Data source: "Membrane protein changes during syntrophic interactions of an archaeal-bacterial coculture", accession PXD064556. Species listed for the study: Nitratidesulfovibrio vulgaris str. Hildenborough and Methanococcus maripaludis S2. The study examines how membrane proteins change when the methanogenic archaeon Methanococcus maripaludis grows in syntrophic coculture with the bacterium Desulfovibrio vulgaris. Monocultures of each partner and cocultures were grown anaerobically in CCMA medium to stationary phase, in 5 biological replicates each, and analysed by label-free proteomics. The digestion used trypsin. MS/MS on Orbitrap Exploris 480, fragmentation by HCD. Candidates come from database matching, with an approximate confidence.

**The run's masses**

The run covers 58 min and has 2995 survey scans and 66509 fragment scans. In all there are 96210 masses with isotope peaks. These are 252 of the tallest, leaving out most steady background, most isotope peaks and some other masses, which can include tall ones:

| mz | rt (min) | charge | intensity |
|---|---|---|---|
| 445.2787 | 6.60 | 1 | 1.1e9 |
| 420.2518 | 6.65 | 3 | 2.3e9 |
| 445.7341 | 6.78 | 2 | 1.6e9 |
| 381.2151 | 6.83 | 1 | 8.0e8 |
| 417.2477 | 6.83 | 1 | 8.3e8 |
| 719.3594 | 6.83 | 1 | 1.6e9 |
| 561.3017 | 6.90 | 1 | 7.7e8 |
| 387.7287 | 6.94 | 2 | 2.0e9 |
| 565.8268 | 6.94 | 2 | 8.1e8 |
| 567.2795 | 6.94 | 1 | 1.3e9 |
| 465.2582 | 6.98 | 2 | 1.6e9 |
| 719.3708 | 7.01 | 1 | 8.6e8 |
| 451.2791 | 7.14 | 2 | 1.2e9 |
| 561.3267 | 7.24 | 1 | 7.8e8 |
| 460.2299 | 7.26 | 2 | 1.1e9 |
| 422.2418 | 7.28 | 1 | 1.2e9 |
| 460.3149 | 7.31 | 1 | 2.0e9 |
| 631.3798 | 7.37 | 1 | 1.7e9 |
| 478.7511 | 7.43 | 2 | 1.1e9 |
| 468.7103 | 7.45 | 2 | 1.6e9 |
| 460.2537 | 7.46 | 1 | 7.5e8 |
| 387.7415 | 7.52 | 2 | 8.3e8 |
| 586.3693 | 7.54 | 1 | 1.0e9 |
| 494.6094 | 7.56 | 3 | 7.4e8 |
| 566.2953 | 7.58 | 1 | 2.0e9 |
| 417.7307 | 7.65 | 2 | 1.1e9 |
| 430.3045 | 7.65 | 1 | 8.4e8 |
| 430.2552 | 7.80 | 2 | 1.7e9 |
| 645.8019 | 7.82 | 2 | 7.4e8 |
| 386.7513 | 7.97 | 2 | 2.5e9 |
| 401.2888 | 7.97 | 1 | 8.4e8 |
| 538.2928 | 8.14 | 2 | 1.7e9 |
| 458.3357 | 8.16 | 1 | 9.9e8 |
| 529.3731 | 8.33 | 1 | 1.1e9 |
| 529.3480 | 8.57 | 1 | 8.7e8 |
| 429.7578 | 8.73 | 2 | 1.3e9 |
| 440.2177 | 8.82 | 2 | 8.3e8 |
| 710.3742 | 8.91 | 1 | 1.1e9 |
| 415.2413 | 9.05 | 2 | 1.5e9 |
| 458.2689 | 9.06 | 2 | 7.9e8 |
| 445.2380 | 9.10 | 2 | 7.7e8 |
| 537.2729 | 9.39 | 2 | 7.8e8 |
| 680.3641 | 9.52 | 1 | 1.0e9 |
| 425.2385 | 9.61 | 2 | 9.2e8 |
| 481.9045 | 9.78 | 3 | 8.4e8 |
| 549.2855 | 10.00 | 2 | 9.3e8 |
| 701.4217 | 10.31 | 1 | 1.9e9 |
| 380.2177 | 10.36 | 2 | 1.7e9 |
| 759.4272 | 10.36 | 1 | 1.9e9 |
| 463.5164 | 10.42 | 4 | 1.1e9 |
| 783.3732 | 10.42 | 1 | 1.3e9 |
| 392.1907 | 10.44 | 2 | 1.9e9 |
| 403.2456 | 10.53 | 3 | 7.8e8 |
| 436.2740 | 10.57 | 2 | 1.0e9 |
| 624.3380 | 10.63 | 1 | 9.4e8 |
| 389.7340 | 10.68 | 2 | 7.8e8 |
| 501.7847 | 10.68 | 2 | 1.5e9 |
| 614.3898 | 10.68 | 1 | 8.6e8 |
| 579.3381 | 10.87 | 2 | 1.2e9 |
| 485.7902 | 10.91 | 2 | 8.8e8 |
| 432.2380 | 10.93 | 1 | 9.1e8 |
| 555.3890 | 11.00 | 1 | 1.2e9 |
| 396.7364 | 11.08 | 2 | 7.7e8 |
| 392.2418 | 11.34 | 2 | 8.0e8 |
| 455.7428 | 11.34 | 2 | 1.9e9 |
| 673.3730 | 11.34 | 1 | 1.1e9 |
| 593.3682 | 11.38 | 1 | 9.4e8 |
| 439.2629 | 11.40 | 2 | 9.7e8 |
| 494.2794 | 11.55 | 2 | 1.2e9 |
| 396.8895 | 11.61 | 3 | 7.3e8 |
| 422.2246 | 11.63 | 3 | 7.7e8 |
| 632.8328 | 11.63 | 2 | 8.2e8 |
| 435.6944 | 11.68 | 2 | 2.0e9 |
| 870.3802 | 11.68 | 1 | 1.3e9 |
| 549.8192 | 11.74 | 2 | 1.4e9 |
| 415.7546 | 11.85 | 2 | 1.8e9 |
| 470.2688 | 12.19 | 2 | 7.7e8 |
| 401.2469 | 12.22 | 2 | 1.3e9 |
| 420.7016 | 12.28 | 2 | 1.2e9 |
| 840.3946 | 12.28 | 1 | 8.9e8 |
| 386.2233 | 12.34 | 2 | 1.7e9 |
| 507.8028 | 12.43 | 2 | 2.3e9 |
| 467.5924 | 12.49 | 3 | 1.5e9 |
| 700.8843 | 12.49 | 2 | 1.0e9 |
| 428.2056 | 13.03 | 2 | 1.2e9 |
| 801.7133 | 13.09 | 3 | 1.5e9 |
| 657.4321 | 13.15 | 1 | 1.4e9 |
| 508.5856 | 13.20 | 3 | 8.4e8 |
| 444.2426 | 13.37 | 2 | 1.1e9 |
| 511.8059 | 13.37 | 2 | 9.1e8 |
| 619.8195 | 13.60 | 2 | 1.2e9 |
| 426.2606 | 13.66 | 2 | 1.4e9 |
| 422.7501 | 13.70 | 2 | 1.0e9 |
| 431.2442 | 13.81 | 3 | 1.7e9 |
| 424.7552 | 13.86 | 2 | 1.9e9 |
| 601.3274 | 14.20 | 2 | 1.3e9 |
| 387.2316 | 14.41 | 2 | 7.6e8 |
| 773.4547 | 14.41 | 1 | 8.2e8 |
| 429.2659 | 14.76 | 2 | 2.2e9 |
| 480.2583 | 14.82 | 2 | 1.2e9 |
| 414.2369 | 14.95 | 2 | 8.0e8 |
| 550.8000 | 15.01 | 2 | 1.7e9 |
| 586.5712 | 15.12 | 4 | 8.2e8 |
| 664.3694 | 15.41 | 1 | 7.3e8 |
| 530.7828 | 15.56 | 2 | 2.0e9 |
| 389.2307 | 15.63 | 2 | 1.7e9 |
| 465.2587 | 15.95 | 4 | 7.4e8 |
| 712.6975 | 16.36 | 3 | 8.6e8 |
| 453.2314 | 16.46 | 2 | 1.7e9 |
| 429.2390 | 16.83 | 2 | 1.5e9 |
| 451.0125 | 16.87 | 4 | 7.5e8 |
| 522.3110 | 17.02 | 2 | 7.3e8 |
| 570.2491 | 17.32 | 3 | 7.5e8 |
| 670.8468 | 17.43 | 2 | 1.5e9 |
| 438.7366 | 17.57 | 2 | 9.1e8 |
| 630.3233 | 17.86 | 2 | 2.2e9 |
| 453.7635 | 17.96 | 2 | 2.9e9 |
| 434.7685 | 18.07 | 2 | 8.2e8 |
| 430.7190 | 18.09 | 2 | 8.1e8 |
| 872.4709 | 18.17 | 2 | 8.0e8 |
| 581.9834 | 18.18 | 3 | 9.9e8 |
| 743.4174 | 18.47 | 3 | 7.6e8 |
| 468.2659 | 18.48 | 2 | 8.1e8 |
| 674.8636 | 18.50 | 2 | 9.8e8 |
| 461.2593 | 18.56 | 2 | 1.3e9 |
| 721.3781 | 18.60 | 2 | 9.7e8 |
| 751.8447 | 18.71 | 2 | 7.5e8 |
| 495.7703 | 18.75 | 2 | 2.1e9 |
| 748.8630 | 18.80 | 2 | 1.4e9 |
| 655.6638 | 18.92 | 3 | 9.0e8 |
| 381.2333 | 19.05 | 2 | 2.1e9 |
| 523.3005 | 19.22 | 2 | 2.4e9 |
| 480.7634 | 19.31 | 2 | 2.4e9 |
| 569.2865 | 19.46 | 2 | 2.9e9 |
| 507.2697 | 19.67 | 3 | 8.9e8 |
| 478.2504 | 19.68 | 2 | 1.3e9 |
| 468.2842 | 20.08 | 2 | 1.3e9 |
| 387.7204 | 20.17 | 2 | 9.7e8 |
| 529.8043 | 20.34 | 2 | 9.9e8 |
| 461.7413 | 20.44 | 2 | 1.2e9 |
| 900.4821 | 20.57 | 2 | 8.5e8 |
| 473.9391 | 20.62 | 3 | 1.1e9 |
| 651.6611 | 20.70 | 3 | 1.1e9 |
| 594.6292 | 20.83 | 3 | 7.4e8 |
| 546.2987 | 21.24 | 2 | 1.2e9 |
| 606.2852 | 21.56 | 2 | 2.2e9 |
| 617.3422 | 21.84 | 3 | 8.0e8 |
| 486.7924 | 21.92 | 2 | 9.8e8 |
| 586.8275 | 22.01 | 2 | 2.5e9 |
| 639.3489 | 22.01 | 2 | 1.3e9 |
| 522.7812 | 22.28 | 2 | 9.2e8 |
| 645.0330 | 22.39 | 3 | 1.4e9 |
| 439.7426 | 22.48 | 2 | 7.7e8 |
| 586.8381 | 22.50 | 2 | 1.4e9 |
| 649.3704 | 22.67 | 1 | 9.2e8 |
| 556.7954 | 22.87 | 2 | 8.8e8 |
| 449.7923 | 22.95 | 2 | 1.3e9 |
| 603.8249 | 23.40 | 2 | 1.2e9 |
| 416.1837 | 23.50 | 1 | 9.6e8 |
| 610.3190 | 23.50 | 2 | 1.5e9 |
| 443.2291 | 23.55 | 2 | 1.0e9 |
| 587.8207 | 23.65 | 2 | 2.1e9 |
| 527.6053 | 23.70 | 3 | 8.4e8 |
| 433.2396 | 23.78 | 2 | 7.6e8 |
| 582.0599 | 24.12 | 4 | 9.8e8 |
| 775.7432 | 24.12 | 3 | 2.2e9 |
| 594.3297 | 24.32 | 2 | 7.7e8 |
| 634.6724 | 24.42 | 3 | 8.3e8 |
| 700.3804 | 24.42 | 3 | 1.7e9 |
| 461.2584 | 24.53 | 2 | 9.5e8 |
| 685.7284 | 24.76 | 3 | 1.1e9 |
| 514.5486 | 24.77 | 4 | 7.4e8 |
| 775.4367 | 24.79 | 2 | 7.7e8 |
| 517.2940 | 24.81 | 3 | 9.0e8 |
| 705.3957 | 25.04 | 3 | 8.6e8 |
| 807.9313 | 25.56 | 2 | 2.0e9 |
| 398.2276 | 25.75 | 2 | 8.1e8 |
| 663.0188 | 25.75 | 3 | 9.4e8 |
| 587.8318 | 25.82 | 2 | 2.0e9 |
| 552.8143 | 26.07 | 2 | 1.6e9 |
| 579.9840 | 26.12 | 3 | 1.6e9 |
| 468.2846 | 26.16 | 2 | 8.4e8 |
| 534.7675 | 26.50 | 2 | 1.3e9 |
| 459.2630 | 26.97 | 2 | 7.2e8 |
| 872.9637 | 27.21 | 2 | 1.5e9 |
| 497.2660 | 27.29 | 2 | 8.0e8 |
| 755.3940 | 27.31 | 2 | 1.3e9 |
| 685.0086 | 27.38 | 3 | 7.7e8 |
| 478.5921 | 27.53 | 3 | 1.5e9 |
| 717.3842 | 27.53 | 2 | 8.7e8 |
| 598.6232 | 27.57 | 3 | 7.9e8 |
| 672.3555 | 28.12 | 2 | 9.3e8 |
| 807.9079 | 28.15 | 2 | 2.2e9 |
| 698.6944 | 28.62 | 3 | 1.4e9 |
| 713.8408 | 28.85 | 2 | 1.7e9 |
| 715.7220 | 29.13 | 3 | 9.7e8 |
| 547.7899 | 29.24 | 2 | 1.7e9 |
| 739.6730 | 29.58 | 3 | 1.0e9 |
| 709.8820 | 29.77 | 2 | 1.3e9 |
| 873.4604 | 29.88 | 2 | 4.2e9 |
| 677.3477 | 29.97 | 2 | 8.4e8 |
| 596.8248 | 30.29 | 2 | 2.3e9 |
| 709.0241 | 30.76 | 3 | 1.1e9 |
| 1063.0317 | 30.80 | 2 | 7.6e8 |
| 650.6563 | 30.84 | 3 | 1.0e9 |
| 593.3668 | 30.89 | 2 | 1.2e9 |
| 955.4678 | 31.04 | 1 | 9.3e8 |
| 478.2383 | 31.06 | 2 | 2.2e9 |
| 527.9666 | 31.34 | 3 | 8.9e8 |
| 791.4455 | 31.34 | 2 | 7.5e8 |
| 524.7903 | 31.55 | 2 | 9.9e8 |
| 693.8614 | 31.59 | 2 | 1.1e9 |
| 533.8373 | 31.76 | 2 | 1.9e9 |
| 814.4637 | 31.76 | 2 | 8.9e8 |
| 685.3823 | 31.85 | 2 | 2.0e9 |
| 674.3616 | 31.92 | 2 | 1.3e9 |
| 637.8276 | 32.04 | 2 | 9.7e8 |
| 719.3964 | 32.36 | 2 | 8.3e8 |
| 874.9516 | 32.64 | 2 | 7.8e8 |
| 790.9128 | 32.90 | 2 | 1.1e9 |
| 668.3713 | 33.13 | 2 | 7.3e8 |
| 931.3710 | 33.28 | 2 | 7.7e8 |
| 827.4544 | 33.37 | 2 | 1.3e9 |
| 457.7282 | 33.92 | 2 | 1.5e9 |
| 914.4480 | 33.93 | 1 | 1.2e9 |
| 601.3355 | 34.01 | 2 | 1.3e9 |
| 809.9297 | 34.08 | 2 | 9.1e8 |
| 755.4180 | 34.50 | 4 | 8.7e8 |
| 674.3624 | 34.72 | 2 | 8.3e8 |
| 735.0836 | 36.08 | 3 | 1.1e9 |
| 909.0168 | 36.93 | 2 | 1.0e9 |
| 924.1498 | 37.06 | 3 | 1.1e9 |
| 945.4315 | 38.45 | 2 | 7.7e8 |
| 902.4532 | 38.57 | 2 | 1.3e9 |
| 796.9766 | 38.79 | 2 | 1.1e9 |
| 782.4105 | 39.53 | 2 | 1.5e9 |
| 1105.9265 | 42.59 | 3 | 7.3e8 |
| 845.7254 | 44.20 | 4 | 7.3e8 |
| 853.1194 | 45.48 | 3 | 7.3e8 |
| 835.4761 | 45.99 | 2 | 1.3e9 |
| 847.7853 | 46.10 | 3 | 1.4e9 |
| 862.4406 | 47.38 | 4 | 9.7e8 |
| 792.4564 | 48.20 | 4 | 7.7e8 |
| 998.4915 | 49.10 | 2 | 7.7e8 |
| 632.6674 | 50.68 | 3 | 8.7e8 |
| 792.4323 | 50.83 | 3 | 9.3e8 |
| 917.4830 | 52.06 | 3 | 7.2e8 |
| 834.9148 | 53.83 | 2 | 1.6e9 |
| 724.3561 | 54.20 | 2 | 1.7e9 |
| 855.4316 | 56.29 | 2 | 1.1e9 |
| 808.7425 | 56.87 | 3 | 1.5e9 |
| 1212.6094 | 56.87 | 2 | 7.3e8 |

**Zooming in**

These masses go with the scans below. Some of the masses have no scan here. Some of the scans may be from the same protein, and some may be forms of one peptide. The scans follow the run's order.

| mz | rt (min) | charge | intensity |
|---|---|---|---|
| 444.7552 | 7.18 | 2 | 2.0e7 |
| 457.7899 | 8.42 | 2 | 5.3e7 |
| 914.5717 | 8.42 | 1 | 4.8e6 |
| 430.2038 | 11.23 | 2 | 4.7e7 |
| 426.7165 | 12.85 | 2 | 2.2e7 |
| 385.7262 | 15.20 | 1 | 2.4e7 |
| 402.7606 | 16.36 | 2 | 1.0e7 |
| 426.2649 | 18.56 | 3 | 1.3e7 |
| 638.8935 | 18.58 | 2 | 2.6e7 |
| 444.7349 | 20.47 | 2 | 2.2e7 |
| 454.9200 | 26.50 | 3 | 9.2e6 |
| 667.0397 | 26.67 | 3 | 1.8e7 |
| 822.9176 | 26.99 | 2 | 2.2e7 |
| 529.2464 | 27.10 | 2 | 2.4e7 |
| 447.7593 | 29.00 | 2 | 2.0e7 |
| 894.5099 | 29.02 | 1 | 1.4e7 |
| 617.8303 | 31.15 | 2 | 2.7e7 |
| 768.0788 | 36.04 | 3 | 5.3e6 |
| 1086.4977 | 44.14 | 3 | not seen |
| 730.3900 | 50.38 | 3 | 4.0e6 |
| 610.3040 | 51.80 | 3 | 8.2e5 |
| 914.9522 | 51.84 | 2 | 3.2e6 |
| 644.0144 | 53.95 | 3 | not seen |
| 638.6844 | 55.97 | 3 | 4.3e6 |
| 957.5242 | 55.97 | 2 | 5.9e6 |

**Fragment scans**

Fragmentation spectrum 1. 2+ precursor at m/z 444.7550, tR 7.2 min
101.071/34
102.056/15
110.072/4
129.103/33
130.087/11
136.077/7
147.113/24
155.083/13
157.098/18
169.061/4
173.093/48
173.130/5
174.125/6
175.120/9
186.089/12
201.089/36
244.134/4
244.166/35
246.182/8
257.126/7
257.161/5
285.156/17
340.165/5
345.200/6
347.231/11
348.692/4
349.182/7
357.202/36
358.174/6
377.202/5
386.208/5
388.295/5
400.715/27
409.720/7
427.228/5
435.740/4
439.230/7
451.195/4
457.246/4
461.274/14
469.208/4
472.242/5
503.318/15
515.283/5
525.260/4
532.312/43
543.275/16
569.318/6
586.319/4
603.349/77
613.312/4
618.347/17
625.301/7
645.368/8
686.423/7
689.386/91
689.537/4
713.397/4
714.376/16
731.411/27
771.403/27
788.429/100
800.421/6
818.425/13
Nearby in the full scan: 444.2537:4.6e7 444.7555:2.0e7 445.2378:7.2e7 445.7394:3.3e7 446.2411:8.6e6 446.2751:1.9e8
Peaks accounted for:
* 147.11 = y1 +K
* 246.18 = y2 +V
* 347.23 = y3 +T
* 461.27 = y4 +N
* 532.31 = y5 +A
* 603.35 = y6 +A
* 731.41 = y7 +Q
* 788.43 = y8 +G
* 157.10 = b2 +VG
* 285.16 = b3 +Q
* 427.23 = b5 +AA
* 130.09 = y1-NH3
* 515.28 = y5-NH3
* 586.32 = y6-NH3
* 713.40 = y7-H2O
* 714.38 = y7-NH3
* 357.20 = y7-H2O^2
* 771.40 = y8-NH3
* 386.21 = y8-NH3^2
* 625.30 = b7-NH3
* 129.10 = a2
* 257.16 = a3
* 435.74 = precursor-NH3^2
* 186.09 = int(GQ)
* 257.13 = int(GQA)
* 358.17 = int(AANT)
* 101.07 = imm. Q
Plausible peptides: {"VGQAANTVK selected as M+1": "confident, 99%"}
Source protein: Phenylalanine--tRNA ligase alpha subunit (pheS, Q728R9, Nitratidesulfovibrio vulgaris)

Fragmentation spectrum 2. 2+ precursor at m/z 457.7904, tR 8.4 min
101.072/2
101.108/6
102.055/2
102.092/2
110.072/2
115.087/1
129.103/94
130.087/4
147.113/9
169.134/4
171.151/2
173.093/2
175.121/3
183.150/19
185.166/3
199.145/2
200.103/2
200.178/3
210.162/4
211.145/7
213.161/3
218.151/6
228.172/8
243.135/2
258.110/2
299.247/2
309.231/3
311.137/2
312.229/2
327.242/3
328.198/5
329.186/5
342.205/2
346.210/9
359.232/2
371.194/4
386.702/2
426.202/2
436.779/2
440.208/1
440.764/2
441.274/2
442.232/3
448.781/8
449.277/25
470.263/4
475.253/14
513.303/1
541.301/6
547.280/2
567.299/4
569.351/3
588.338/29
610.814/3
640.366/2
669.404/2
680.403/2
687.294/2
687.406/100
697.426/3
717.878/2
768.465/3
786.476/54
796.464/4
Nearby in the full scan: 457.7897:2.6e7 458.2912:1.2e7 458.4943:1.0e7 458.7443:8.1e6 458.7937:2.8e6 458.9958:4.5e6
Peaks accounted for:
* 147.11 = y1 +K
* 218.15 = y2 +A
* 346.21 = y3 +Q
* 475.25 = y4 +E
* 588.34 = y5 +L
* 687.41 = y6 +V
* 786.48 = y7 +V
* 228.17 = b2 +KV
* 327.24 = b3 +V
* 697.43 = b6 +LEQ
* 768.47 = b7 +A
* 129.10 = y1-H2O
* 130.09 = y1-NH3
* 328.20 = y3-H2O
* 329.19 = y3-NH3
* 210.16 = b2-H2O
* 211.15 = b2-NH3
* 309.23 = b3-H2O
* 680.40 = b6-NH3
* 101.11 = a1
* 200.18 = a2
* 299.25 = a3
* 448.78 = precursor-H2O^2
* 449.28 = precursor-NH3^2
* 171.15 = int(VV-CO)
* 185.17 = int(VL-CO)
* 199.15 = int(VV)
* 200.10 = int(QA)
* 213.16 = int(VL)
* 243.14 = int(LE)
* 258.11 = int(EQ)
* 312.23 = int(VVL)
* 342.21 = int(VLE)
* 371.19 = int(LEQ)
* 441.27 = int(VVLE)
* 442.23 = int(LEQA)
* 470.26 = int(VLEQ)
* 101.07 = imm. Q
* 102.06 = imm. E
Plausible peptides: {"KVVLEQAK": "confident, 99%"}
Source protein: Phenylalanine--tRNA ligase alpha subunit (pheS, Q728R9, Nitratidesulfovibrio vulgaris)

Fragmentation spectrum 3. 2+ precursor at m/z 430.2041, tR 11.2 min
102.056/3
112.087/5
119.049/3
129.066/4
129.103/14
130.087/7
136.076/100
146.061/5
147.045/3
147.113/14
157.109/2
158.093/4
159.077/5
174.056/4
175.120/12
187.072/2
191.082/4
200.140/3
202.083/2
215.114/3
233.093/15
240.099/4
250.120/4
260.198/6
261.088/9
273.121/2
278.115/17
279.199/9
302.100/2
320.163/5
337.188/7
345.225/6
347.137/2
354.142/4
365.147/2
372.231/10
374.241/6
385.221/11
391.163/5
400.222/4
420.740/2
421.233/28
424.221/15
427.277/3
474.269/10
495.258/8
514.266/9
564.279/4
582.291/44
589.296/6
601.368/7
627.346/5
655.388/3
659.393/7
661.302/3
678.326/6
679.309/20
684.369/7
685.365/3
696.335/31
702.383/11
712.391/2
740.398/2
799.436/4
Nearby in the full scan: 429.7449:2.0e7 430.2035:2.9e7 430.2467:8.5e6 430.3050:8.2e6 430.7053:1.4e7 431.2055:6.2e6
Peaks accounted for: no assignments
Plausible peptides: none found
A peptide near this m/z would explain some peaks: RLDELGR, 2+, precursor 429.74. Ions: y1 175.12, y3 345.23, b3 385.22, y4 474.27, b4 514.27, y5 589.30, b5 627.35, b6 684.37

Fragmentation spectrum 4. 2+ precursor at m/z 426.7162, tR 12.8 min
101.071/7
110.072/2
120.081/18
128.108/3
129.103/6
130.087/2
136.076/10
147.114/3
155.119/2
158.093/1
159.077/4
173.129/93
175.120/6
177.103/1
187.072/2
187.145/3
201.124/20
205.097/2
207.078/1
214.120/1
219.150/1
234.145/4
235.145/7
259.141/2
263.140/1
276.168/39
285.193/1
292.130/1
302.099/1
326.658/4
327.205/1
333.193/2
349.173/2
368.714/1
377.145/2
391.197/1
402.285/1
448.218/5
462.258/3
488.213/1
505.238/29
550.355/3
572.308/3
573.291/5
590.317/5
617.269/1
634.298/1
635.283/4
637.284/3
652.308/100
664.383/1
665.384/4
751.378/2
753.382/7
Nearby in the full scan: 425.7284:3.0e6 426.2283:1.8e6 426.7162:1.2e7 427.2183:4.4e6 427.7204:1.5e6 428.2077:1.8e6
Peaks accounted for:
* 175.12 = y1 +R
* 276.17 = y2 +T
* 391.20 = y3 +D
* 448.22 = y4 +G
* 505.24 = y5 +G
* 652.31 = y6 +F
* 326.66 = y6^2
* 751.38 = y7 +V
* 201.12 = b2 +TV
* 158.09 = y1-NH3
* 259.14 = y2-NH3
* 488.21 = y5-NH3
* 634.30 = y6-H2O
* 635.28 = y6-NH3
* 173.13 = a2
* 177.10 = int(FG-CO)
* 205.10 = int(FG)
* 377.15 = int(FGGD)
* 120.08 = imm. F
Plausible peptides: {"TVFGGDTR": "confident, 99%"}
Source protein: Phenylalanine--tRNA ligase alpha subunit (pheS, Q728R9, Nitratidesulfovibrio vulgaris)

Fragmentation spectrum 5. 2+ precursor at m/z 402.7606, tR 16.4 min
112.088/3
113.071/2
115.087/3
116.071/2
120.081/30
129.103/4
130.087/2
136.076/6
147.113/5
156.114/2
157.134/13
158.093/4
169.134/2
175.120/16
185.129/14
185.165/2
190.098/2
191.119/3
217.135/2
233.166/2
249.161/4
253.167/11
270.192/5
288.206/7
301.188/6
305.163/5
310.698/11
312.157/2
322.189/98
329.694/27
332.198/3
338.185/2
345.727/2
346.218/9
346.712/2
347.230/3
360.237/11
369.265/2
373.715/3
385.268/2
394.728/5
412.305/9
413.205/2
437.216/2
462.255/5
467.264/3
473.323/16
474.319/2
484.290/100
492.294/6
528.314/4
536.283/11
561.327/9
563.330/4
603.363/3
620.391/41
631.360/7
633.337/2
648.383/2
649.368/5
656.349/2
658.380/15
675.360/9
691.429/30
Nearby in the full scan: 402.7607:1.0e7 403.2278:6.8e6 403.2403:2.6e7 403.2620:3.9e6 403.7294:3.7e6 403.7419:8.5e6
Peaks accounted for:
* 147.11 = y1 +K
* 360.24 = y3 +GR
* 473.32 = y4 +L
* 620.39 = y5 +F
* 310.70 = y5^2
* 691.43 = y6 +A
* 346.22 = y6^2
* 185.13 = b2 +IA
* 332.20 = b3 +F
* 129.10 = y1-H2O
* 130.09 = y1-NH3
* 603.36 = y5-NH3
* 484.29 = b5-H2O
* 157.13 = a2
* 112.09 = imm. R-NH3
* 120.08 = imm. F
Plausible peptides: {"IAFLGRK": "leaning, 75%"}
Source protein: Phenylalanine--tRNA ligase alpha subunit (pheS, Q728R9, Nitratidesulfovibrio vulgaris), if the peptide is right
Apparently also in the isolation window: FPVDTVK, 2+, precursor 403.23. Ions: y3 347.23, y4 462.26, y5 561.33, y6 658.38

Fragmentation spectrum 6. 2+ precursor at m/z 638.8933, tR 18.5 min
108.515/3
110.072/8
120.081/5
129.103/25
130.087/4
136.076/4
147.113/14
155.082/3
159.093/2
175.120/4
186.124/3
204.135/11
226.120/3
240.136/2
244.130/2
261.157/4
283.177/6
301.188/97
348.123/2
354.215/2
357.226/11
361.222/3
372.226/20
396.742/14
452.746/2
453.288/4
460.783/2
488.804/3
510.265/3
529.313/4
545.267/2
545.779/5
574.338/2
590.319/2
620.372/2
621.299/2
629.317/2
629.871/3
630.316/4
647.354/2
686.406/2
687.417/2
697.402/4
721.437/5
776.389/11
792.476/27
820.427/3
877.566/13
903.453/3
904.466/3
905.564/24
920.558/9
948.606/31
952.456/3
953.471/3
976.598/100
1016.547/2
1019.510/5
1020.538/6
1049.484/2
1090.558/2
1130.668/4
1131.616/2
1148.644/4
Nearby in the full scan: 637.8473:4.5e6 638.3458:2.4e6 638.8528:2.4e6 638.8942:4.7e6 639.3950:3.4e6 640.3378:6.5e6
Peaks accounted for:
* 147.11 = y1 +K
* 204.14 = y2 +G
* 301.19 = y3 +P
* 372.23 = y4 +A
* 920.56 = y10
* 460.78 = y10^2
* 357.23 = b3 +SLR
* 721.44 = b7
* 361.22 = b7^2
* 792.48 = b8 +A
* 396.74 = b8^2
* 905.56 = b9 +I
* 453.29 = b9^2
* 976.60 = b10 +A
* 488.80 = b10^2
* 1130.67 = b12 +PG
* 129.10 = y1-H2O
* 130.09 = y1-NH3
* 186.12 = y2-H2O
* 283.18 = y3-H2O
* 354.22 = y4-H2O
* 877.57 = a9
* 948.61 = a10
* 155.08 = int(PG)
* 226.12 = int(APG)
Plausible peptides: {"SLRPPVAAIAPGK": "confident, 99%"}
Source protein: Phenylalanine--tRNA ligase alpha subunit (pheS, Q728R9, Nitratidesulfovibrio vulgaris)

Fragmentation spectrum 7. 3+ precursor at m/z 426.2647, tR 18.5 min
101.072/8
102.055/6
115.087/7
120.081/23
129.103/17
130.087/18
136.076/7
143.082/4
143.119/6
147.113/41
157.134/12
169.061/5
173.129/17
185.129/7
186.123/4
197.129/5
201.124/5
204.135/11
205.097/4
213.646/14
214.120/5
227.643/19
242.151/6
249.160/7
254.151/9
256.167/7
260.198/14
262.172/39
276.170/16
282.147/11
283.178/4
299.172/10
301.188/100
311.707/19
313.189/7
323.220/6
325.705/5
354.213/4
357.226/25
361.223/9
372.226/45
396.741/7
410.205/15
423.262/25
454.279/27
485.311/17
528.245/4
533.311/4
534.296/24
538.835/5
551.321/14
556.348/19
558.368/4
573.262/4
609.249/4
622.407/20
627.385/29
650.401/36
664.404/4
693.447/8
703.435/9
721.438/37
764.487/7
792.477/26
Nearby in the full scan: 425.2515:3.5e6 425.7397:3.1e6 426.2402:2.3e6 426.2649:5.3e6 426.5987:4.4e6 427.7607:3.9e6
The same neutral mass as scan 6, at another charge and at about the same time. Shared peaks include scan 6's b7, b7^2, b8, b8^2, y1, y2, y3 and y4.
Peaks accounted for:
* 147.11 = y1 +K
* 204.14 = y2 +G
* 301.19 = y3 +P
* 372.23 = y4 +A
* 485.31 = y5 +I
* 556.35 = y6 +A
* 627.39 = y7 +A
* 538.84 = y11^2
* 201.12 = b2 +SL
* 357.23 = b3 +R
* 454.28 = b4 +P
* 227.64 = b4^2
* 276.17 = b5^2 +P
* 650.40 = b6 +V
* 325.71 = b6^2
* 721.44 = b7 +A
* 361.22 = b7^2
* 792.48 = b8 +A
* 396.74 = b8^2
* 129.10 = y1-H2O
* 130.09 = y1-NH3
* 186.12 = y2-H2O
* 283.18 = y3-H2O
* 354.21 = y4-H2O
* 173.13 = a2
* 622.41 = a6
* 693.45 = a7
* 115.09 = int(AA-CO)
* 143.08 = int(AA)
* 157.13 = int(AI-CO)
* 185.13 = int(AI)
* 197.13 = int(PV)
* 242.15 = int(VAA)
* 256.17 = int(AAI)
Plausible peptides: {"SLRPPVAAIAPGK": "confident, 99%"}
Source protein: Phenylalanine--tRNA ligase alpha subunit (pheS, Q728R9, Nitratidesulfovibrio vulgaris)

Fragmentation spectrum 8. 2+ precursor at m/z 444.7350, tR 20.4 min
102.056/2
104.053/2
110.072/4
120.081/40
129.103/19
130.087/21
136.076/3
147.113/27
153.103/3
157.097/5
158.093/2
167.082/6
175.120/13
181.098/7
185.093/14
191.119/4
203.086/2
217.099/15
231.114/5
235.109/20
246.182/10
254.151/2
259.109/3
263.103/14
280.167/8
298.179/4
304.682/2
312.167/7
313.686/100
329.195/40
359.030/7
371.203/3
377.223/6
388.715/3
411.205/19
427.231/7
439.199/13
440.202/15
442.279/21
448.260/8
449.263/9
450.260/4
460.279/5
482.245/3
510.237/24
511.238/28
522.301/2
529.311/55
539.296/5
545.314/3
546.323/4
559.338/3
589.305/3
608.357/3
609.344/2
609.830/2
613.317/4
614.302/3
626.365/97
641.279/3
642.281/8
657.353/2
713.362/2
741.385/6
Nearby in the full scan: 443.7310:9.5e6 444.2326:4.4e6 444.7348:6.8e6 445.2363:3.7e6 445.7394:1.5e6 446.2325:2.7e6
Peaks accounted for:
* 175.12 = y1 +R
* 329.20 = y3 +PG
* 442.28 = y4 +L
* 529.31 = y5 +S
* 626.37 = y6 +P
* 313.69 = y6^2
* 741.39 = y7 +D
* 371.20 = y7^2
* 263.10 = b2 +FD
* 158.09 = y1-NH3
* 312.17 = y3-NH3
* 608.36 = y6-H2O
* 609.34 = y6-NH3
* 304.68 = y6-H2O^2
* 235.11 = a2
* 157.10 = int(PS-CO)
* 167.08 = int(PS-H2O)
* 185.09 = int(PS)
* 280.17 = int(PSL-H2O)
* 298.18 = int(PSL)
* 120.08 = imm. F
Plausible peptides: {"FDPSLPGR": "confident, 99%"}
Source protein: Phenylalanine--tRNA ligase alpha subunit (pheS, Q728R9, Nitratidesulfovibrio vulgaris)

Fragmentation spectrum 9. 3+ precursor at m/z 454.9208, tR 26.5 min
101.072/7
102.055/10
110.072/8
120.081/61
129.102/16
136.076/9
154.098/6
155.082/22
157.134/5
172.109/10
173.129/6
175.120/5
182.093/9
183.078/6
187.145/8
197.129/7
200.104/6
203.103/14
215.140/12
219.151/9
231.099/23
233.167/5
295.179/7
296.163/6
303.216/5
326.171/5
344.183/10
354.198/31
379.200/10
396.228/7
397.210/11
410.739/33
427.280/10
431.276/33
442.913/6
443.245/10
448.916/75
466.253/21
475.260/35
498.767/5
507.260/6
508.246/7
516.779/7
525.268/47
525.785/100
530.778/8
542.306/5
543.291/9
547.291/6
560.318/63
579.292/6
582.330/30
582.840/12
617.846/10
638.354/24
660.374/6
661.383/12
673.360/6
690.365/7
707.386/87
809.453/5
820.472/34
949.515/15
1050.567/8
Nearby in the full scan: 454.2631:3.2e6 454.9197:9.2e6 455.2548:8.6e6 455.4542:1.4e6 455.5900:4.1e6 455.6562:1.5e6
Peaks accounted for:
* 303.22 = y2 +RK
* 431.28 = y3 +Q
* 560.32 = y4 +E
* 707.39 = y5 +F
* 354.20 = y5^2
* 820.47 = y6 +L
* 410.74 = y6^2
* 949.52 = y7 +E
* 475.26 = y7^2
* 1050.57 = y8 +T
* 525.79 = y8^2
* 582.33 = y9^2 +L
* 617.85 = y10^2 +A
* 200.10 = b2 +QA
* 129.10 = y1-H2O
* 542.31 = y4-H2O
* 543.29 = y4-NH3
* 690.37 = y5-NH3
* 466.25 = y7-H2O^2
* 516.78 = y8-H2O^2
* 182.09 = b2-H2O
* 183.08 = b2-NH3
* 295.18 = b3-H2O
* 296.16 = b3-NH3
* 396.23 = b4-H2O
* 397.21 = b4-NH3
* 525.27 = b5-H2O
* 638.35 = b6-H2O
* 101.07 = a1
* 172.11 = a2
* 448.92 = precursor-H2O^3
* 187.15 = int(LT-CO)
* 197.13 = int(LT-H2O)
* 203.10 = int(TE-CO)
* 215.14 = int(LT)
* 231.10 = int(TE)
* 326.17 = int(LTE-H2O)
* 344.18 = int(LTE)
* 102.06 = imm. E
* 120.08 = imm. F
Plausible peptides: {"QALTELFEQRK": "confident, 99%"}
Source protein: Phenylalanine--tRNA ligase alpha subunit (pheS, Q728R9, Nitratidesulfovibrio vulgaris)

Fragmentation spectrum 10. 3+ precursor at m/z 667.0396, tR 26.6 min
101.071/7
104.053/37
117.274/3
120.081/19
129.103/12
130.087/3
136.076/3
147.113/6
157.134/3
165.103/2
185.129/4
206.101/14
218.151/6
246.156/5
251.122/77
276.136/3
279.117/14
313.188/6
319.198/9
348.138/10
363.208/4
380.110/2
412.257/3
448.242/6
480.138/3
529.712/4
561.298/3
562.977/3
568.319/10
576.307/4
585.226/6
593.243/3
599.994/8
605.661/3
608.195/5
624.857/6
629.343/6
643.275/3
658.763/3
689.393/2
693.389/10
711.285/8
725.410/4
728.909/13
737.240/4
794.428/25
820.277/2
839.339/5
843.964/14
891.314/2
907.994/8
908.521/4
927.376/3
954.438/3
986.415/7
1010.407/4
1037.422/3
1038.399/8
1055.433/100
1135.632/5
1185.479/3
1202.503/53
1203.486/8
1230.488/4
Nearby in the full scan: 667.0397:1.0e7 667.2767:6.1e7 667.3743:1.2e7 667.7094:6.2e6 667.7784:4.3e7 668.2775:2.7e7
Peaks accounted for:
* 725.41 = y6
* 363.21 = y6^2
* 1135.63 = y10
* 568.32 = y10^2
* 624.86 = y11^2 +L
* 693.39 = y12^2 +H
* 728.91 = y13^2 +A
* 794.43 = y14^2 +M
* 843.96 = y15^2 +V
* 562.98 = y15^3
* 907.99 = y16^2 +Q
* 605.66 = y16^3
* 185.13 = b2 +LA
* 313.19 = b3 +Q
* 412.26 = b4 +V
* 629.34 = b12-NH3^2
* 157.13 = a2
* 101.07 = imm. Q
* 104.05 = imm. M
Plausible peptides: {"LAQVMAHLPELAPAERPR": "fairly confident, 90%"}
Source protein: Phenylalanine--tRNA ligase alpha subunit (pheS, Q728R9, Nitratidesulfovibrio vulgaris)

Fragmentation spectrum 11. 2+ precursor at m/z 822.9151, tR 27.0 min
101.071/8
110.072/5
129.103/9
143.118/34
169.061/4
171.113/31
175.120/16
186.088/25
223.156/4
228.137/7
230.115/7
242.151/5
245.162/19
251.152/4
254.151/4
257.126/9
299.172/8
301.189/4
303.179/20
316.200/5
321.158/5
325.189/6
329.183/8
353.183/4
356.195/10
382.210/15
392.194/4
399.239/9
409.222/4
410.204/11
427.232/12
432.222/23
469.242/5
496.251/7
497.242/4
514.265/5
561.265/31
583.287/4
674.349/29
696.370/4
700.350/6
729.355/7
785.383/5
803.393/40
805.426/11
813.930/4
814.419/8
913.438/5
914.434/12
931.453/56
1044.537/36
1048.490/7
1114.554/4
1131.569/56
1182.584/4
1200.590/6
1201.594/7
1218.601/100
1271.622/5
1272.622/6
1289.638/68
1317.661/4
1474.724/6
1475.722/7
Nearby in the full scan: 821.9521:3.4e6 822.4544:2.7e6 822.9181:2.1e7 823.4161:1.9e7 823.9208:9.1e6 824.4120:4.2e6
Peaks accounted for:
* 175.12 = y1 +R
* 303.18 = y2 +Q
* 432.22 = y3 +E
* 561.27 = y4 +E
* 674.35 = y5 +L
* 803.39 = y6 +E
* 931.45 = y7 +Q
* 1044.54 = y8 +L
* 1131.57 = y9 +S
* 1218.60 = y10 +S
* 1289.64 = y11 +A
* 1474.72 = y13 +GQ
* 171.11 = b2 +GL
* 228.14 = b3 +G
* 356.20 = b4 +Q
* 427.23 = b5 +A
* 514.27 = b6 +S
* 785.38 = y6-H2O
* 913.44 = y7-H2O
* 914.43 = y7-NH3
* 1200.59 = y10-H2O
* 1271.62 = y11-H2O
* 1272.62 = y11-NH3
* 700.35 = y12-H2O^2
* 729.36 = y13-NH3^2
* 409.22 = b5-H2O
* 410.20 = b5-NH3
* 496.25 = b6-H2O
* 497.24 = b6-NH3
* 583.29 = b7-H2O
* 696.37 = b8-H2O
* 143.12 = a2
* 399.24 = a5
* 186.09 = int(GQ)
* 242.15 = int(LQ)
* 257.13 = int(GQA)
* 299.17 = int(LGQ)
* 329.18 = int(SLQ)
* 101.07 = imm. Q
* 1201.59 = y10-H2O+i
* 1475.72 = y13+i
Plausible peptides: {"GLGQASSLQELEEQR": "confident, 99%"}
Source protein: Phenylalanine--tRNA ligase alpha subunit (pheS, Q728R9, Nitratidesulfovibrio vulgaris)

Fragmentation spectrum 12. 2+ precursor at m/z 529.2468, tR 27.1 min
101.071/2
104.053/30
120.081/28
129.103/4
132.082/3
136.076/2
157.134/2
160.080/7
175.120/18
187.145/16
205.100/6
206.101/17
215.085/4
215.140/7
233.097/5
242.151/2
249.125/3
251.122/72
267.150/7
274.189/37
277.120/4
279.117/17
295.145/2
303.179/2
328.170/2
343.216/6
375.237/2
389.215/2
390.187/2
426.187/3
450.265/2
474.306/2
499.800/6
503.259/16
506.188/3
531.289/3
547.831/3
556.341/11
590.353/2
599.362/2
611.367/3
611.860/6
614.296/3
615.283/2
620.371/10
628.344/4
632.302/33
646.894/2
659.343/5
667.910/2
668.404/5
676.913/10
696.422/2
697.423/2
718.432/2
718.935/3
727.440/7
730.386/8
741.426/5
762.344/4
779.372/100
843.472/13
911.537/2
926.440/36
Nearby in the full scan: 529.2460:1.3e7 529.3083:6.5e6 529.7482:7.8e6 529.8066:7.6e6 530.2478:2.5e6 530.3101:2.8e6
Peaks accounted for:
* 175.12 = y1 +R
* 274.19 = y2 +V
* 389.22 = y3 +D
* 503.26 = y4 +N
* 632.30 = y5 +E
* 779.37 = y6 +F
* 390.19 = y6^2
* 926.44 = y7 +F
* 279.12 = b2 +MF
* 426.19 = b3 +F
* 614.30 = y5-H2O
* 762.34 = y6-NH3
* 251.12 = a2
* 249.13 = int(FE-CO)
* 267.15 = int(FF-CO)
* 277.12 = int(FE)
* 295.15 = int(FF)
* 506.19 = int(FEND)
* 104.05 = imm. M
* 120.08 = imm. F
Plausible peptides: {"MFFENDVR": "confident, 99%"}
Source protein: Phenylalanine--tRNA ligase alpha subunit (pheS, Q728R9, Nitratidesulfovibrio vulgaris)
Apparently also in the isolation window: TILAQLDGAR, 2+, precursor 529.31. Ions: b2 215.14, y3 303.18, y5 531.29, y7 730.39, y8 843.47

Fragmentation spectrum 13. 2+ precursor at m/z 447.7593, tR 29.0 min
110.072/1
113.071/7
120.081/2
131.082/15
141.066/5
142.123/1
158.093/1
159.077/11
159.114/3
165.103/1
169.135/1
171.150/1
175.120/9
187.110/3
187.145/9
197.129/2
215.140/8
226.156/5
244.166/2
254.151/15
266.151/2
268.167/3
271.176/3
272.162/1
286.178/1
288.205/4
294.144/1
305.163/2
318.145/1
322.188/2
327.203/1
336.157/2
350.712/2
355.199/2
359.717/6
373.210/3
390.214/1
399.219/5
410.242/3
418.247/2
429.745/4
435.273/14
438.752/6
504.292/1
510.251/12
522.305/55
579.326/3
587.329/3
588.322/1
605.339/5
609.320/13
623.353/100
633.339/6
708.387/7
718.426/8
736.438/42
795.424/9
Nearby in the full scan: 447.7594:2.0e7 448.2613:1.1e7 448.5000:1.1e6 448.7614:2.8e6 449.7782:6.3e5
Peaks accounted for:
* 175.12 = y1 +R
* 288.21 = y2 +L
* 435.27 = y3 +F
* 522.31 = y4 +S
* 623.35 = y5 +T
* 736.44 = y6 +L
* 159.08 = b2 +GT
* 272.16 = b3 +L
* 373.21 = b4 +T
* 158.09 = y1-NH3
* 271.18 = y2-NH3
* 418.25 = y3-NH3
* 504.29 = y4-H2O
* 605.34 = y5-H2O
* 718.43 = y6-H2O
* 359.72 = y6-H2O^2
* 410.24 = y7-H2O^2
* 141.07 = b2-H2O
* 254.15 = b3-H2O
* 355.20 = b4-H2O
* 131.08 = a2
* 244.17 = a3
* 438.75 = precursor-H2O^2
* 187.15 = int(TL-CO)
* 197.13 = int(TL-H2O)
* 215.14 = int(TL)
* 318.15 = int(TSF-H2O)
* 336.16 = int(TSF)
* 120.08 = imm. F
Plausible peptides: {"GTLTSFLR": "confident, 99%"}
Source protein: Phenylalanine--tRNA ligase alpha subunit (pheS, Q728R9, Nitratidesulfovibrio vulgaris)
Apparently also in the isolation window: VSVVGMFR, 2+, precursor 447.75. Ions: b2 187.11, b3 286.18, y2 322.19, y4 510.25, y5 609.32, y6 708.39, y7 795.42

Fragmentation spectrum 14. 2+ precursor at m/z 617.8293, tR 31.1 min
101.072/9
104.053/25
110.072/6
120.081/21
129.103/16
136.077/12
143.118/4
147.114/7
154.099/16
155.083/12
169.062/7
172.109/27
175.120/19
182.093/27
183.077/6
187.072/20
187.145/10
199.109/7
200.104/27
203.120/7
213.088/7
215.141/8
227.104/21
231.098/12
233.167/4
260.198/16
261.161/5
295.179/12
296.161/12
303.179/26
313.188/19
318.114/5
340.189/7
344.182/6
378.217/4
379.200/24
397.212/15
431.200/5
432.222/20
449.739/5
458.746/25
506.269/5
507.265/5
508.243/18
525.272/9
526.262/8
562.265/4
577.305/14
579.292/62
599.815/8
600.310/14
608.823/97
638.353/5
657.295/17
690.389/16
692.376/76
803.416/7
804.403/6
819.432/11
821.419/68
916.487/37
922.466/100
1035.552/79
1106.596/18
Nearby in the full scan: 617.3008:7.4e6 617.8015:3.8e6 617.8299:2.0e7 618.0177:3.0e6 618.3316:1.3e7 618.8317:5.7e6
Against scan 9, this peptide measures about 128.10 Da lighter. The peaks in common include scan 9's b2. Moved by the same mass: scan 9's y2 to 175.12 (y1 here), y3 to 303.18 (y2 here), y4 to 432.22 (y3 here), y5 to 579.29 (y4 here), y6 to 692.38 (y5 here).
Peaks accounted for:
* 175.12 = y1 +R
* 303.18 = y2 +Q
* 432.22 = y3 +E
* 579.29 = y4 +F
* 692.38 = y5 +L
* 821.42 = y6 +E
* 922.47 = y7 +T
* 1035.55 = y8 +L
* 1106.60 = y9 +A
* 200.10 = b2 +QA
* 313.19 = b3 +L
* 562.27 = y4-NH3
* 182.09 = b2-H2O
* 183.08 = b2-NH3
* 295.18 = b3-H2O
* 296.16 = b3-NH3
* 397.21 = b4-NH3
* 525.27 = b5-H2O
* 638.35 = b6-H2O
* 101.07 = a1
* 172.11 = a2
* 608.82 = precursor-H2O^2
* 187.15 = int(LT-CO)
* 213.09 = int(TE-H2O)
* 215.14 = int(LT)
* 231.10 = int(TE)
* 233.17 = int(LF-CO)
* 261.16 = int(LF)
* 344.18 = int(LTE)
* 120.08 = imm. F
Plausible peptides: {"QALTELFEQR": "confident, 99%"}
Source protein: Phenylalanine--tRNA ligase alpha subunit (pheS, Q728R9, Nitratidesulfovibrio vulgaris)
Apparently also in the isolation window: EGMPEIAMDLK, 2+, precursor 617.30. Ions: y1 147.11, b2 187.07, y2 260.20, b3 318.11, y4 506.27, y5 577.31, b6 657.30, y6 690.39, y7 819.43, y8 916.49

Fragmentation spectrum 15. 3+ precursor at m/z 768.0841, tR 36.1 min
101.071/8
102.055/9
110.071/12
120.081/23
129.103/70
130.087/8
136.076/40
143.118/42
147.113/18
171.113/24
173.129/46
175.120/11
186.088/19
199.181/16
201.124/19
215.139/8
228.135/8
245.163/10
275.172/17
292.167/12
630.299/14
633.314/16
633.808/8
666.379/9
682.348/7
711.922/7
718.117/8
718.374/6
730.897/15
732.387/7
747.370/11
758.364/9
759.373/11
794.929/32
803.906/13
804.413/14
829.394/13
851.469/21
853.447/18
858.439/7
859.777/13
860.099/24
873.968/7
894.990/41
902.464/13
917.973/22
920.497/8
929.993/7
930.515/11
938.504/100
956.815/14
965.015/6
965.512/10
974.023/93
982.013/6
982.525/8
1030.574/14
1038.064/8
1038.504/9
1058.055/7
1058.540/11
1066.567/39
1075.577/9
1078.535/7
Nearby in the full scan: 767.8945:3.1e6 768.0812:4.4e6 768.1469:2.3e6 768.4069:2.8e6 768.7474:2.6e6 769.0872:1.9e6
Relative to scan 11, this peptide measures about 657.41 Da heavier. Shared peaks include that scan's b2, b3 and y1.
Peaks accounted for:
* 175.12 = y1 +R
* 666.38 = y11^2
* 730.90 = y12^2 +E
* 794.93 = y13^2 +Q
* 851.47 = y14^2 +L
* 894.99 = y15^2 +S
* 938.50 = y16^2 +S
* 974.02 = y17^2 +A
* 1066.57 = y19^2 +GQ
* 171.11 = b2 +GL
* 228.14 = b3 +G
* 929.99 = y16-NH3^2
* 965.02 = y17-H2O^2
* 965.51 = y17-NH3^2
* 1058.06 = y19-NH3^2
* 143.12 = a2
* 173.13 = int(SL-CO)
* 186.09 = int(GQ)
* 201.12 = int(SL)
* 101.07 = imm. Q
* 102.06 = imm. E
* 120.08 = imm. F
Plausible peptides: {"GLGQASSLQELEEQRIAFLGR": "confident, 99%"}
Source protein: Phenylalanine--tRNA ligase alpha subunit (pheS, Q728R9, Nitratidesulfovibrio vulgaris)

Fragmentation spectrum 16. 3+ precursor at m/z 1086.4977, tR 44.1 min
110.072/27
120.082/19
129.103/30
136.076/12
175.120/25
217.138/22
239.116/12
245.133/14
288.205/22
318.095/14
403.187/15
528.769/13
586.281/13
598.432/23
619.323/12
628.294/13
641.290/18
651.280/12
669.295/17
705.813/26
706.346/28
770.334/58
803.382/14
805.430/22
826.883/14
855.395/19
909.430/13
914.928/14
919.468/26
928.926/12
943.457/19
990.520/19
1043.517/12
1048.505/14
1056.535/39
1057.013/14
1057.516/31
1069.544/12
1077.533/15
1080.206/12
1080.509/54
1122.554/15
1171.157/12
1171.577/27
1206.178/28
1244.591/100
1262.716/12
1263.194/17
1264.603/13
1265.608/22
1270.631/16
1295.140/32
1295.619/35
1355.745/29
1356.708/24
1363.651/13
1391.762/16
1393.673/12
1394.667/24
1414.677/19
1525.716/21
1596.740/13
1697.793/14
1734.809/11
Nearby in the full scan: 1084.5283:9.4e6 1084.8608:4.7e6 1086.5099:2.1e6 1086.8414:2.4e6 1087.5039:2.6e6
Peaks accounted for:
* 175.12 = y1 +R
* 288.21 = y2 +L
* 619.32 = y5 +MAE
* 805.43 = y7 +VS
* 919.47 = y8 +N
* 1056.54 = y9 +H
* 528.77 = y9^2
* 1171.58 = y10 +D
* 586.28 = y10^2
* 1270.63 = y11 +V
* 803.38 = y14^2 +GFM
* 1734.81 = y15 +E
* 1057.01 = y18^2 +HQI
* 1244.59 = y21^2 +PMF
* 1295.14 = y22^2 +T
* 1363.65 = y23^2 +H
* 318.10 = b3 +DSD
* 669.30 = b6 +ITH
* 770.33 = b7 +T
* 705.81 = b12^2
* 826.88 = b14^2 +IE
* 855.40 = b15^2 +G
* 928.93 = b16^2 +F
* 1048.51 = y18-NH3^2
* 651.28 = b6-H2O
* 641.29 = a6
* 1080.51 = precursor-H2O^3
* 239.12 = int(TH)
* 110.07 = imm. H
* 120.08 = imm. F
* 1057.52 = y18^2+i
Plausible peptides: {"DSDITHTPMFHQIEGFMVDHNVSMAELR": "fairly confident, 90%"}
Source protein: Phenylalanine--tRNA ligase alpha subunit (pheS, Q728R9, Nitratidesulfovibrio vulgaris)

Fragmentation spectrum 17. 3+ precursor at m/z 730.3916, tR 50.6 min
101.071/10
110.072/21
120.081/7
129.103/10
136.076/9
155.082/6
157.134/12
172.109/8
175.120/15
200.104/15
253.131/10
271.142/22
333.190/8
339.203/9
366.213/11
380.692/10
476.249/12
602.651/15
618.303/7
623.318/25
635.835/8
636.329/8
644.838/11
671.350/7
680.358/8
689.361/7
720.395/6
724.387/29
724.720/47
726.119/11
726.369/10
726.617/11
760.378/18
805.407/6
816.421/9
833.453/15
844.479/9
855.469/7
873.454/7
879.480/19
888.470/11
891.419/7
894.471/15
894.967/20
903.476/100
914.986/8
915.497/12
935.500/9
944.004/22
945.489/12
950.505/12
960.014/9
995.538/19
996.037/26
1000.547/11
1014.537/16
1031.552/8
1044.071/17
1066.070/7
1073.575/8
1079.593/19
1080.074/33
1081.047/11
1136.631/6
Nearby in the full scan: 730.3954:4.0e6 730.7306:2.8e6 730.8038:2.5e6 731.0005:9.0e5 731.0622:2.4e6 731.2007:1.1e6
Peaks accounted for: no assignments
Plausible peptides: unassigned

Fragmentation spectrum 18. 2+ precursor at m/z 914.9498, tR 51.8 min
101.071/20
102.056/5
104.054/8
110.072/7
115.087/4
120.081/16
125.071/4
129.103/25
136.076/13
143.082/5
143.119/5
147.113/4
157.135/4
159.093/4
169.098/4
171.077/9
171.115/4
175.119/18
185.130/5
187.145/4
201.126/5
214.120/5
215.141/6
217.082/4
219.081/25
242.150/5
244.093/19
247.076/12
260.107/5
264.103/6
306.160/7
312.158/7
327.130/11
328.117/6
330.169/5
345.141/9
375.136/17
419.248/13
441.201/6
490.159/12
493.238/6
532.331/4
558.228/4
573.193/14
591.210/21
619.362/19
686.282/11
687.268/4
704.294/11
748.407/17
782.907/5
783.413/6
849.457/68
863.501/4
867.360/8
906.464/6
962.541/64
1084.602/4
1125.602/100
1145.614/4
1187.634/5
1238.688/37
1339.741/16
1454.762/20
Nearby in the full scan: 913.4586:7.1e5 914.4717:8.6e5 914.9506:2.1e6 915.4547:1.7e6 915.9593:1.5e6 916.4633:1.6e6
Peaks accounted for:
* 175.12 = y1 +R
* 306.16 = y2 +M
* 419.25 = y3 +L
* 532.33 = y4 +I
* 619.36 = y5 +S
* 748.41 = y6 +E
* 849.46 = y7 +T
* 962.54 = y8 +I
* 1125.60 = y9 +Y
* 1238.69 = y10 +L
* 1339.74 = y11 +T
* 1454.76 = y12 +D
* 247.08 = b2 +DM
* 375.14 = b3 +Q
* 490.16 = b4 +D
* 591.21 = b5 +T
* 704.29 = b6 +L
* 867.36 = b7 +Y
* 782.91 = y13-H2O^2
* 573.19 = b5-H2O
* 686.28 = b6-H2O
* 687.27 = b6-NH3
* 219.08 = a2
* 187.15 = int(TL-CO)
* 201.13 = int(SI)
* 215.14 = int(TL)
* 217.08 = int(DT)
* 244.09 = int(QD)
* 260.11 = int(MQ)
* 312.16 = int(DTL-H2O)
* 327.13 = int(QDT-H2O)
* 330.17 = int(DTL)
* 345.14 = int(QDT)
* 101.07 = imm. Q
* 102.06 = imm. E
* 104.05 = imm. M
* 136.08 = imm. Y
* 783.41 = y13-H2O^2+i
Plausible peptides: {"DMQDTLYITESILMR": "confident, 99%"}
Source protein: Phenylalanine--tRNA ligase alpha subunit (pheS, Q728R9, Nitratidesulfovibrio vulgaris)

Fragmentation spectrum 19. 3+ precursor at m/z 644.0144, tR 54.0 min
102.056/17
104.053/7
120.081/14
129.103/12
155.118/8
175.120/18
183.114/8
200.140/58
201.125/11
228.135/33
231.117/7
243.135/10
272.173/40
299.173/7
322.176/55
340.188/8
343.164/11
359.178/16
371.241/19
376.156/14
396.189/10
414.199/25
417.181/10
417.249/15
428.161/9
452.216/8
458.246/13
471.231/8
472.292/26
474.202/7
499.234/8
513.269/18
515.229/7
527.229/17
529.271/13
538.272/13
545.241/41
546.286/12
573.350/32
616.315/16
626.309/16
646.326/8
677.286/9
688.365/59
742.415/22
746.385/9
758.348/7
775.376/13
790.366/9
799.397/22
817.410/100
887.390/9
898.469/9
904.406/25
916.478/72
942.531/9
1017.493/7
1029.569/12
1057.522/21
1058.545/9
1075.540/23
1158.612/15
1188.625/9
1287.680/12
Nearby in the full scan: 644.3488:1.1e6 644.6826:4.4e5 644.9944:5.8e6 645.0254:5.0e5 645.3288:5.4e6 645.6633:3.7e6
Peaks accounted for:
* 175.12 = y1 +R
* 417.25 = y3 +LE
* 546.29 = y4 +E
* 322.18 = y5^2 +P
* 742.42 = y6 +V
* 942.53 = y8 +SL
* 376.16 = b3 +M(ox)DL
* 746.39 = b6 +LKE
* 1075.54 = b9 +LES
* 538.27 = b9^2
* 1188.63 = b10 +L
* 471.23 = b4-H2O
* 1057.52 = b9-H2O
* 340.19 = int(PEL)
* 102.06 = imm. E
* 104.05 = imm. M
Plausible peptides: {"M(ox)DLLKELESLVPELER": "confident, 99%"}
Source protein: Phenylalanine--tRNA ligase alpha subunit (pheS, Q728R9, Nitratidesulfovibrio vulgaris)
Apparently also in the isolation window: NISSMLEEIVEDTTVPR, 3+, precursor 645.00. Ions: b2 228.14, y2 272.17, y3 371.24, y4 472.29, b6 646.33, y6 688.37, y7 817.41, y8 916.48, b9 1017.49, y9 1029.57, y10 1158.61

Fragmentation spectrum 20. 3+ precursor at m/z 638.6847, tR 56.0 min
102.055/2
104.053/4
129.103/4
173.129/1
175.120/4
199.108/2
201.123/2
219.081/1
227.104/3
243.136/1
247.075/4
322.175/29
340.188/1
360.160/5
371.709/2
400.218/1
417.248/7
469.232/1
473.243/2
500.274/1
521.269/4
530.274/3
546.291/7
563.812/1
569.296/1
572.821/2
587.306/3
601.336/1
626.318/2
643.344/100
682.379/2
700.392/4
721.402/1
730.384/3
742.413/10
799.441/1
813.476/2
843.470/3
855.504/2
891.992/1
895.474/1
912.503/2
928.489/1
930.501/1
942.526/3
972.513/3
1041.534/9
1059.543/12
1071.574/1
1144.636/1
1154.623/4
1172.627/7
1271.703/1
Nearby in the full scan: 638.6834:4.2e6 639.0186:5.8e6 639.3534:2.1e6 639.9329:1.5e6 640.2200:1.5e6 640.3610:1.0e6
Relative to scan 19, the neutral mass is about 15.99 Da lighter. Recurring here: scan 19's y1, y3, y4, y5^2, y6 and y8. Shifted by that mass, divided by the ion's charge: that scan's b3 to 360.16, b6 to 730.38, b9 to 1059.54, b9^2 to 530.27, b10 to 1172.63.
Peaks accounted for:
* 175.12 = y1 +R
* 417.25 = y3 +LE
* 546.29 = y4 +E
* 643.34 = y5 +P
* 322.18 = y5^2
* 742.41 = y6 +V
* 371.71 = y6^2
* 855.50 = y7 +L
* 942.53 = y8 +S
* 1071.57 = y9 +E
* 721.40 = y12^2 +KEL
* 891.99 = y15^2 +DLL
* 247.08 = b2 +MD
* 360.16 = b3 +L
* 473.24 = b4 +L
* 601.34 = b5 +K
* 730.38 = b6 +E
* 843.47 = b7 +L
* 972.51 = b8 +E
* 1059.54 = b9 +S
* 530.27 = b9^2
* 1172.63 = b10 +L
* 1271.70 = b11 +V
* 400.22 = y3-NH3
* 626.32 = y5-NH3
* 1041.53 = b9-H2O
* 521.27 = b9-H2O^2
* 1154.62 = b10-H2O
* 219.08 = a2
* 1144.64 = a10
* 173.13 = int(SL-CO)
* 199.11 = int(PE-CO)
* 201.12 = int(SL)
* 227.10 = int(PE)
* 243.14 = int(EL)
* 340.19 = int(PEL)
* 469.23 = int(PELE)
* 500.27 = int(KELE)
* 102.06 = imm. E
* 104.05 = imm. M
Plausible peptides: {"MDLLKELESLVPELER": "confident, 99%"}
Source protein: Phenylalanine--tRNA ligase alpha subunit (pheS, Q728R9, Nitratidesulfovibrio vulgaris)

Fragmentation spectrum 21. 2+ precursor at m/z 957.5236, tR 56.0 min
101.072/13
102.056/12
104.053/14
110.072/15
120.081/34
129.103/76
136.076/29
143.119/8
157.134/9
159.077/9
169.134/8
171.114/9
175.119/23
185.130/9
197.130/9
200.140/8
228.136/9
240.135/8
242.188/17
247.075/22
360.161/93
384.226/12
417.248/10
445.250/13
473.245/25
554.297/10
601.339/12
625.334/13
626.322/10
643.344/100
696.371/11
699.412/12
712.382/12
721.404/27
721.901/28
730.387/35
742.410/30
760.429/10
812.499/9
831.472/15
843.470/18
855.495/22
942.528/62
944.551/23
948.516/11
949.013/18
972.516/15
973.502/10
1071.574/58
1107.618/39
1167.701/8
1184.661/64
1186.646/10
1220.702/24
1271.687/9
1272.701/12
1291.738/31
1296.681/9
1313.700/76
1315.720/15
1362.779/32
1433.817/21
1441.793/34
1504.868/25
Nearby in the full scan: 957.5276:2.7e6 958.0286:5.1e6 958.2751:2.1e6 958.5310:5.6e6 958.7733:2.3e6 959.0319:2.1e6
Same neutral mass as scan 20, in a different charge state and at about the same time. Recurring here: that scan's y1, y3, y5, y6, y7, y8, y9 and y12^2.
Peaks accounted for:
* 175.12 = y1 +R
* 417.25 = y3 +LE
* 643.34 = y5 +PE
* 742.41 = y6 +V
* 855.50 = y7 +L
* 942.53 = y8 +S
* 1071.57 = y9 +E
* 1184.66 = y10 +L
* 1313.70 = y11 +E
* 1441.79 = y12 +K
* 721.40 = y12^2
* 247.08 = b2 +MD
* 360.16 = b3 +L
* 473.25 = b4 +L
* 601.34 = b5 +K
* 730.39 = b6 +E
* 843.47 = b7 +L
* 972.52 = b8 +E
* 1271.69 = b11 +SLV
* 625.33 = y5-H2O
* 626.32 = y5-NH3
* 1296.68 = y11-NH3
* 712.38 = b6-H2O
* 445.25 = a4
* 948.52 = precursor-H2O^2
* 949.01 = precursor-NH3^2
* 169.13 = int(VP-CO)
* 197.13 = int(VP)
* 242.19 = int(LK)
* 102.06 = imm. E
* 104.05 = imm. M
* 721.90 = y12^2+i
* 1272.70 = b11+i
Plausible peptides: {"MDLLKELESLVPELER": "confident, 99%"}
Source protein: Phenylalanine--tRNA ligase alpha subunit (pheS, Q728R9, Nitratidesulfovibrio vulgaris)

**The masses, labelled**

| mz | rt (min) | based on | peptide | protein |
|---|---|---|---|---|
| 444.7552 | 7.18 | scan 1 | VGQAANTVK selected as M+1 | pheS |
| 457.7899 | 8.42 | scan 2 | KVVLEQAK | pheS |
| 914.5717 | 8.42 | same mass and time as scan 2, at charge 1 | KVVLEQAK | pheS |
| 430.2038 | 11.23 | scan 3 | not assigned | - |
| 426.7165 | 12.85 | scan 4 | TVFGGDTR | pheS |
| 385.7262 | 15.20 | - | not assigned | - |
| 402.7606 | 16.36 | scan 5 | IAFLGRK (uncertain) | pheS, if the peptide is right |
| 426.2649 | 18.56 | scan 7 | SLRPPVAAIAPGK | pheS |
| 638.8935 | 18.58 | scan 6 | SLRPPVAAIAPGK | pheS |
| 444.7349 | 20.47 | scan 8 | FDPSLPGR | pheS |
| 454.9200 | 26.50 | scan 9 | QALTELFEQRK | pheS |
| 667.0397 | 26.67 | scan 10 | LAQVMAHLPELAPAERPR | pheS |
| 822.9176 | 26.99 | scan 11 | GLGQASSLQELEEQR | pheS |
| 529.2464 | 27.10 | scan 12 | MFFENDVR | pheS |
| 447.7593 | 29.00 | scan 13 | GTLTSFLR | pheS |
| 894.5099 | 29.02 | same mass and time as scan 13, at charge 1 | GTLTSFLR | pheS |
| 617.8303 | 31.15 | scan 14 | QALTELFEQR | pheS |
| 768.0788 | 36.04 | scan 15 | GLGQASSLQELEEQRIAFLGR | pheS |
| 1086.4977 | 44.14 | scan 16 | DSDITHTPMFHQIEGFMVDHNVSMAELR | pheS |
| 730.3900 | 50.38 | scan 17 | not assigned | - |
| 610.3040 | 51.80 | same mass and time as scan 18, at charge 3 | DMQDTLYITESILMR | pheS |
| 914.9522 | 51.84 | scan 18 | DMQDTLYITESILMR | pheS |
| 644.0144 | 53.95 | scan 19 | M(ox)DLLKELESLVPELER | pheS |
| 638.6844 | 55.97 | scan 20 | MDLLKELESLVPELER | pheS |
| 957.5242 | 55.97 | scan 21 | MDLLKELESLVPELER | pheS |

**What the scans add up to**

- Scans 1, 2, 4, 6, 7, 8, 9, 10, 11, 12, 13, 14, 15, 16, 18, 19, 20 and 21: 15 peptides of Phenylalanine--tRNA ligase alpha subunit (pheS, Q728R9, Nitratidesulfovibrio vulgaris). These scans cover residues 1-37, 41-85, 93-100, 154-168, 181-193, 198-241 and 332-339 of its 345 residues. Scan 5 may belong here too.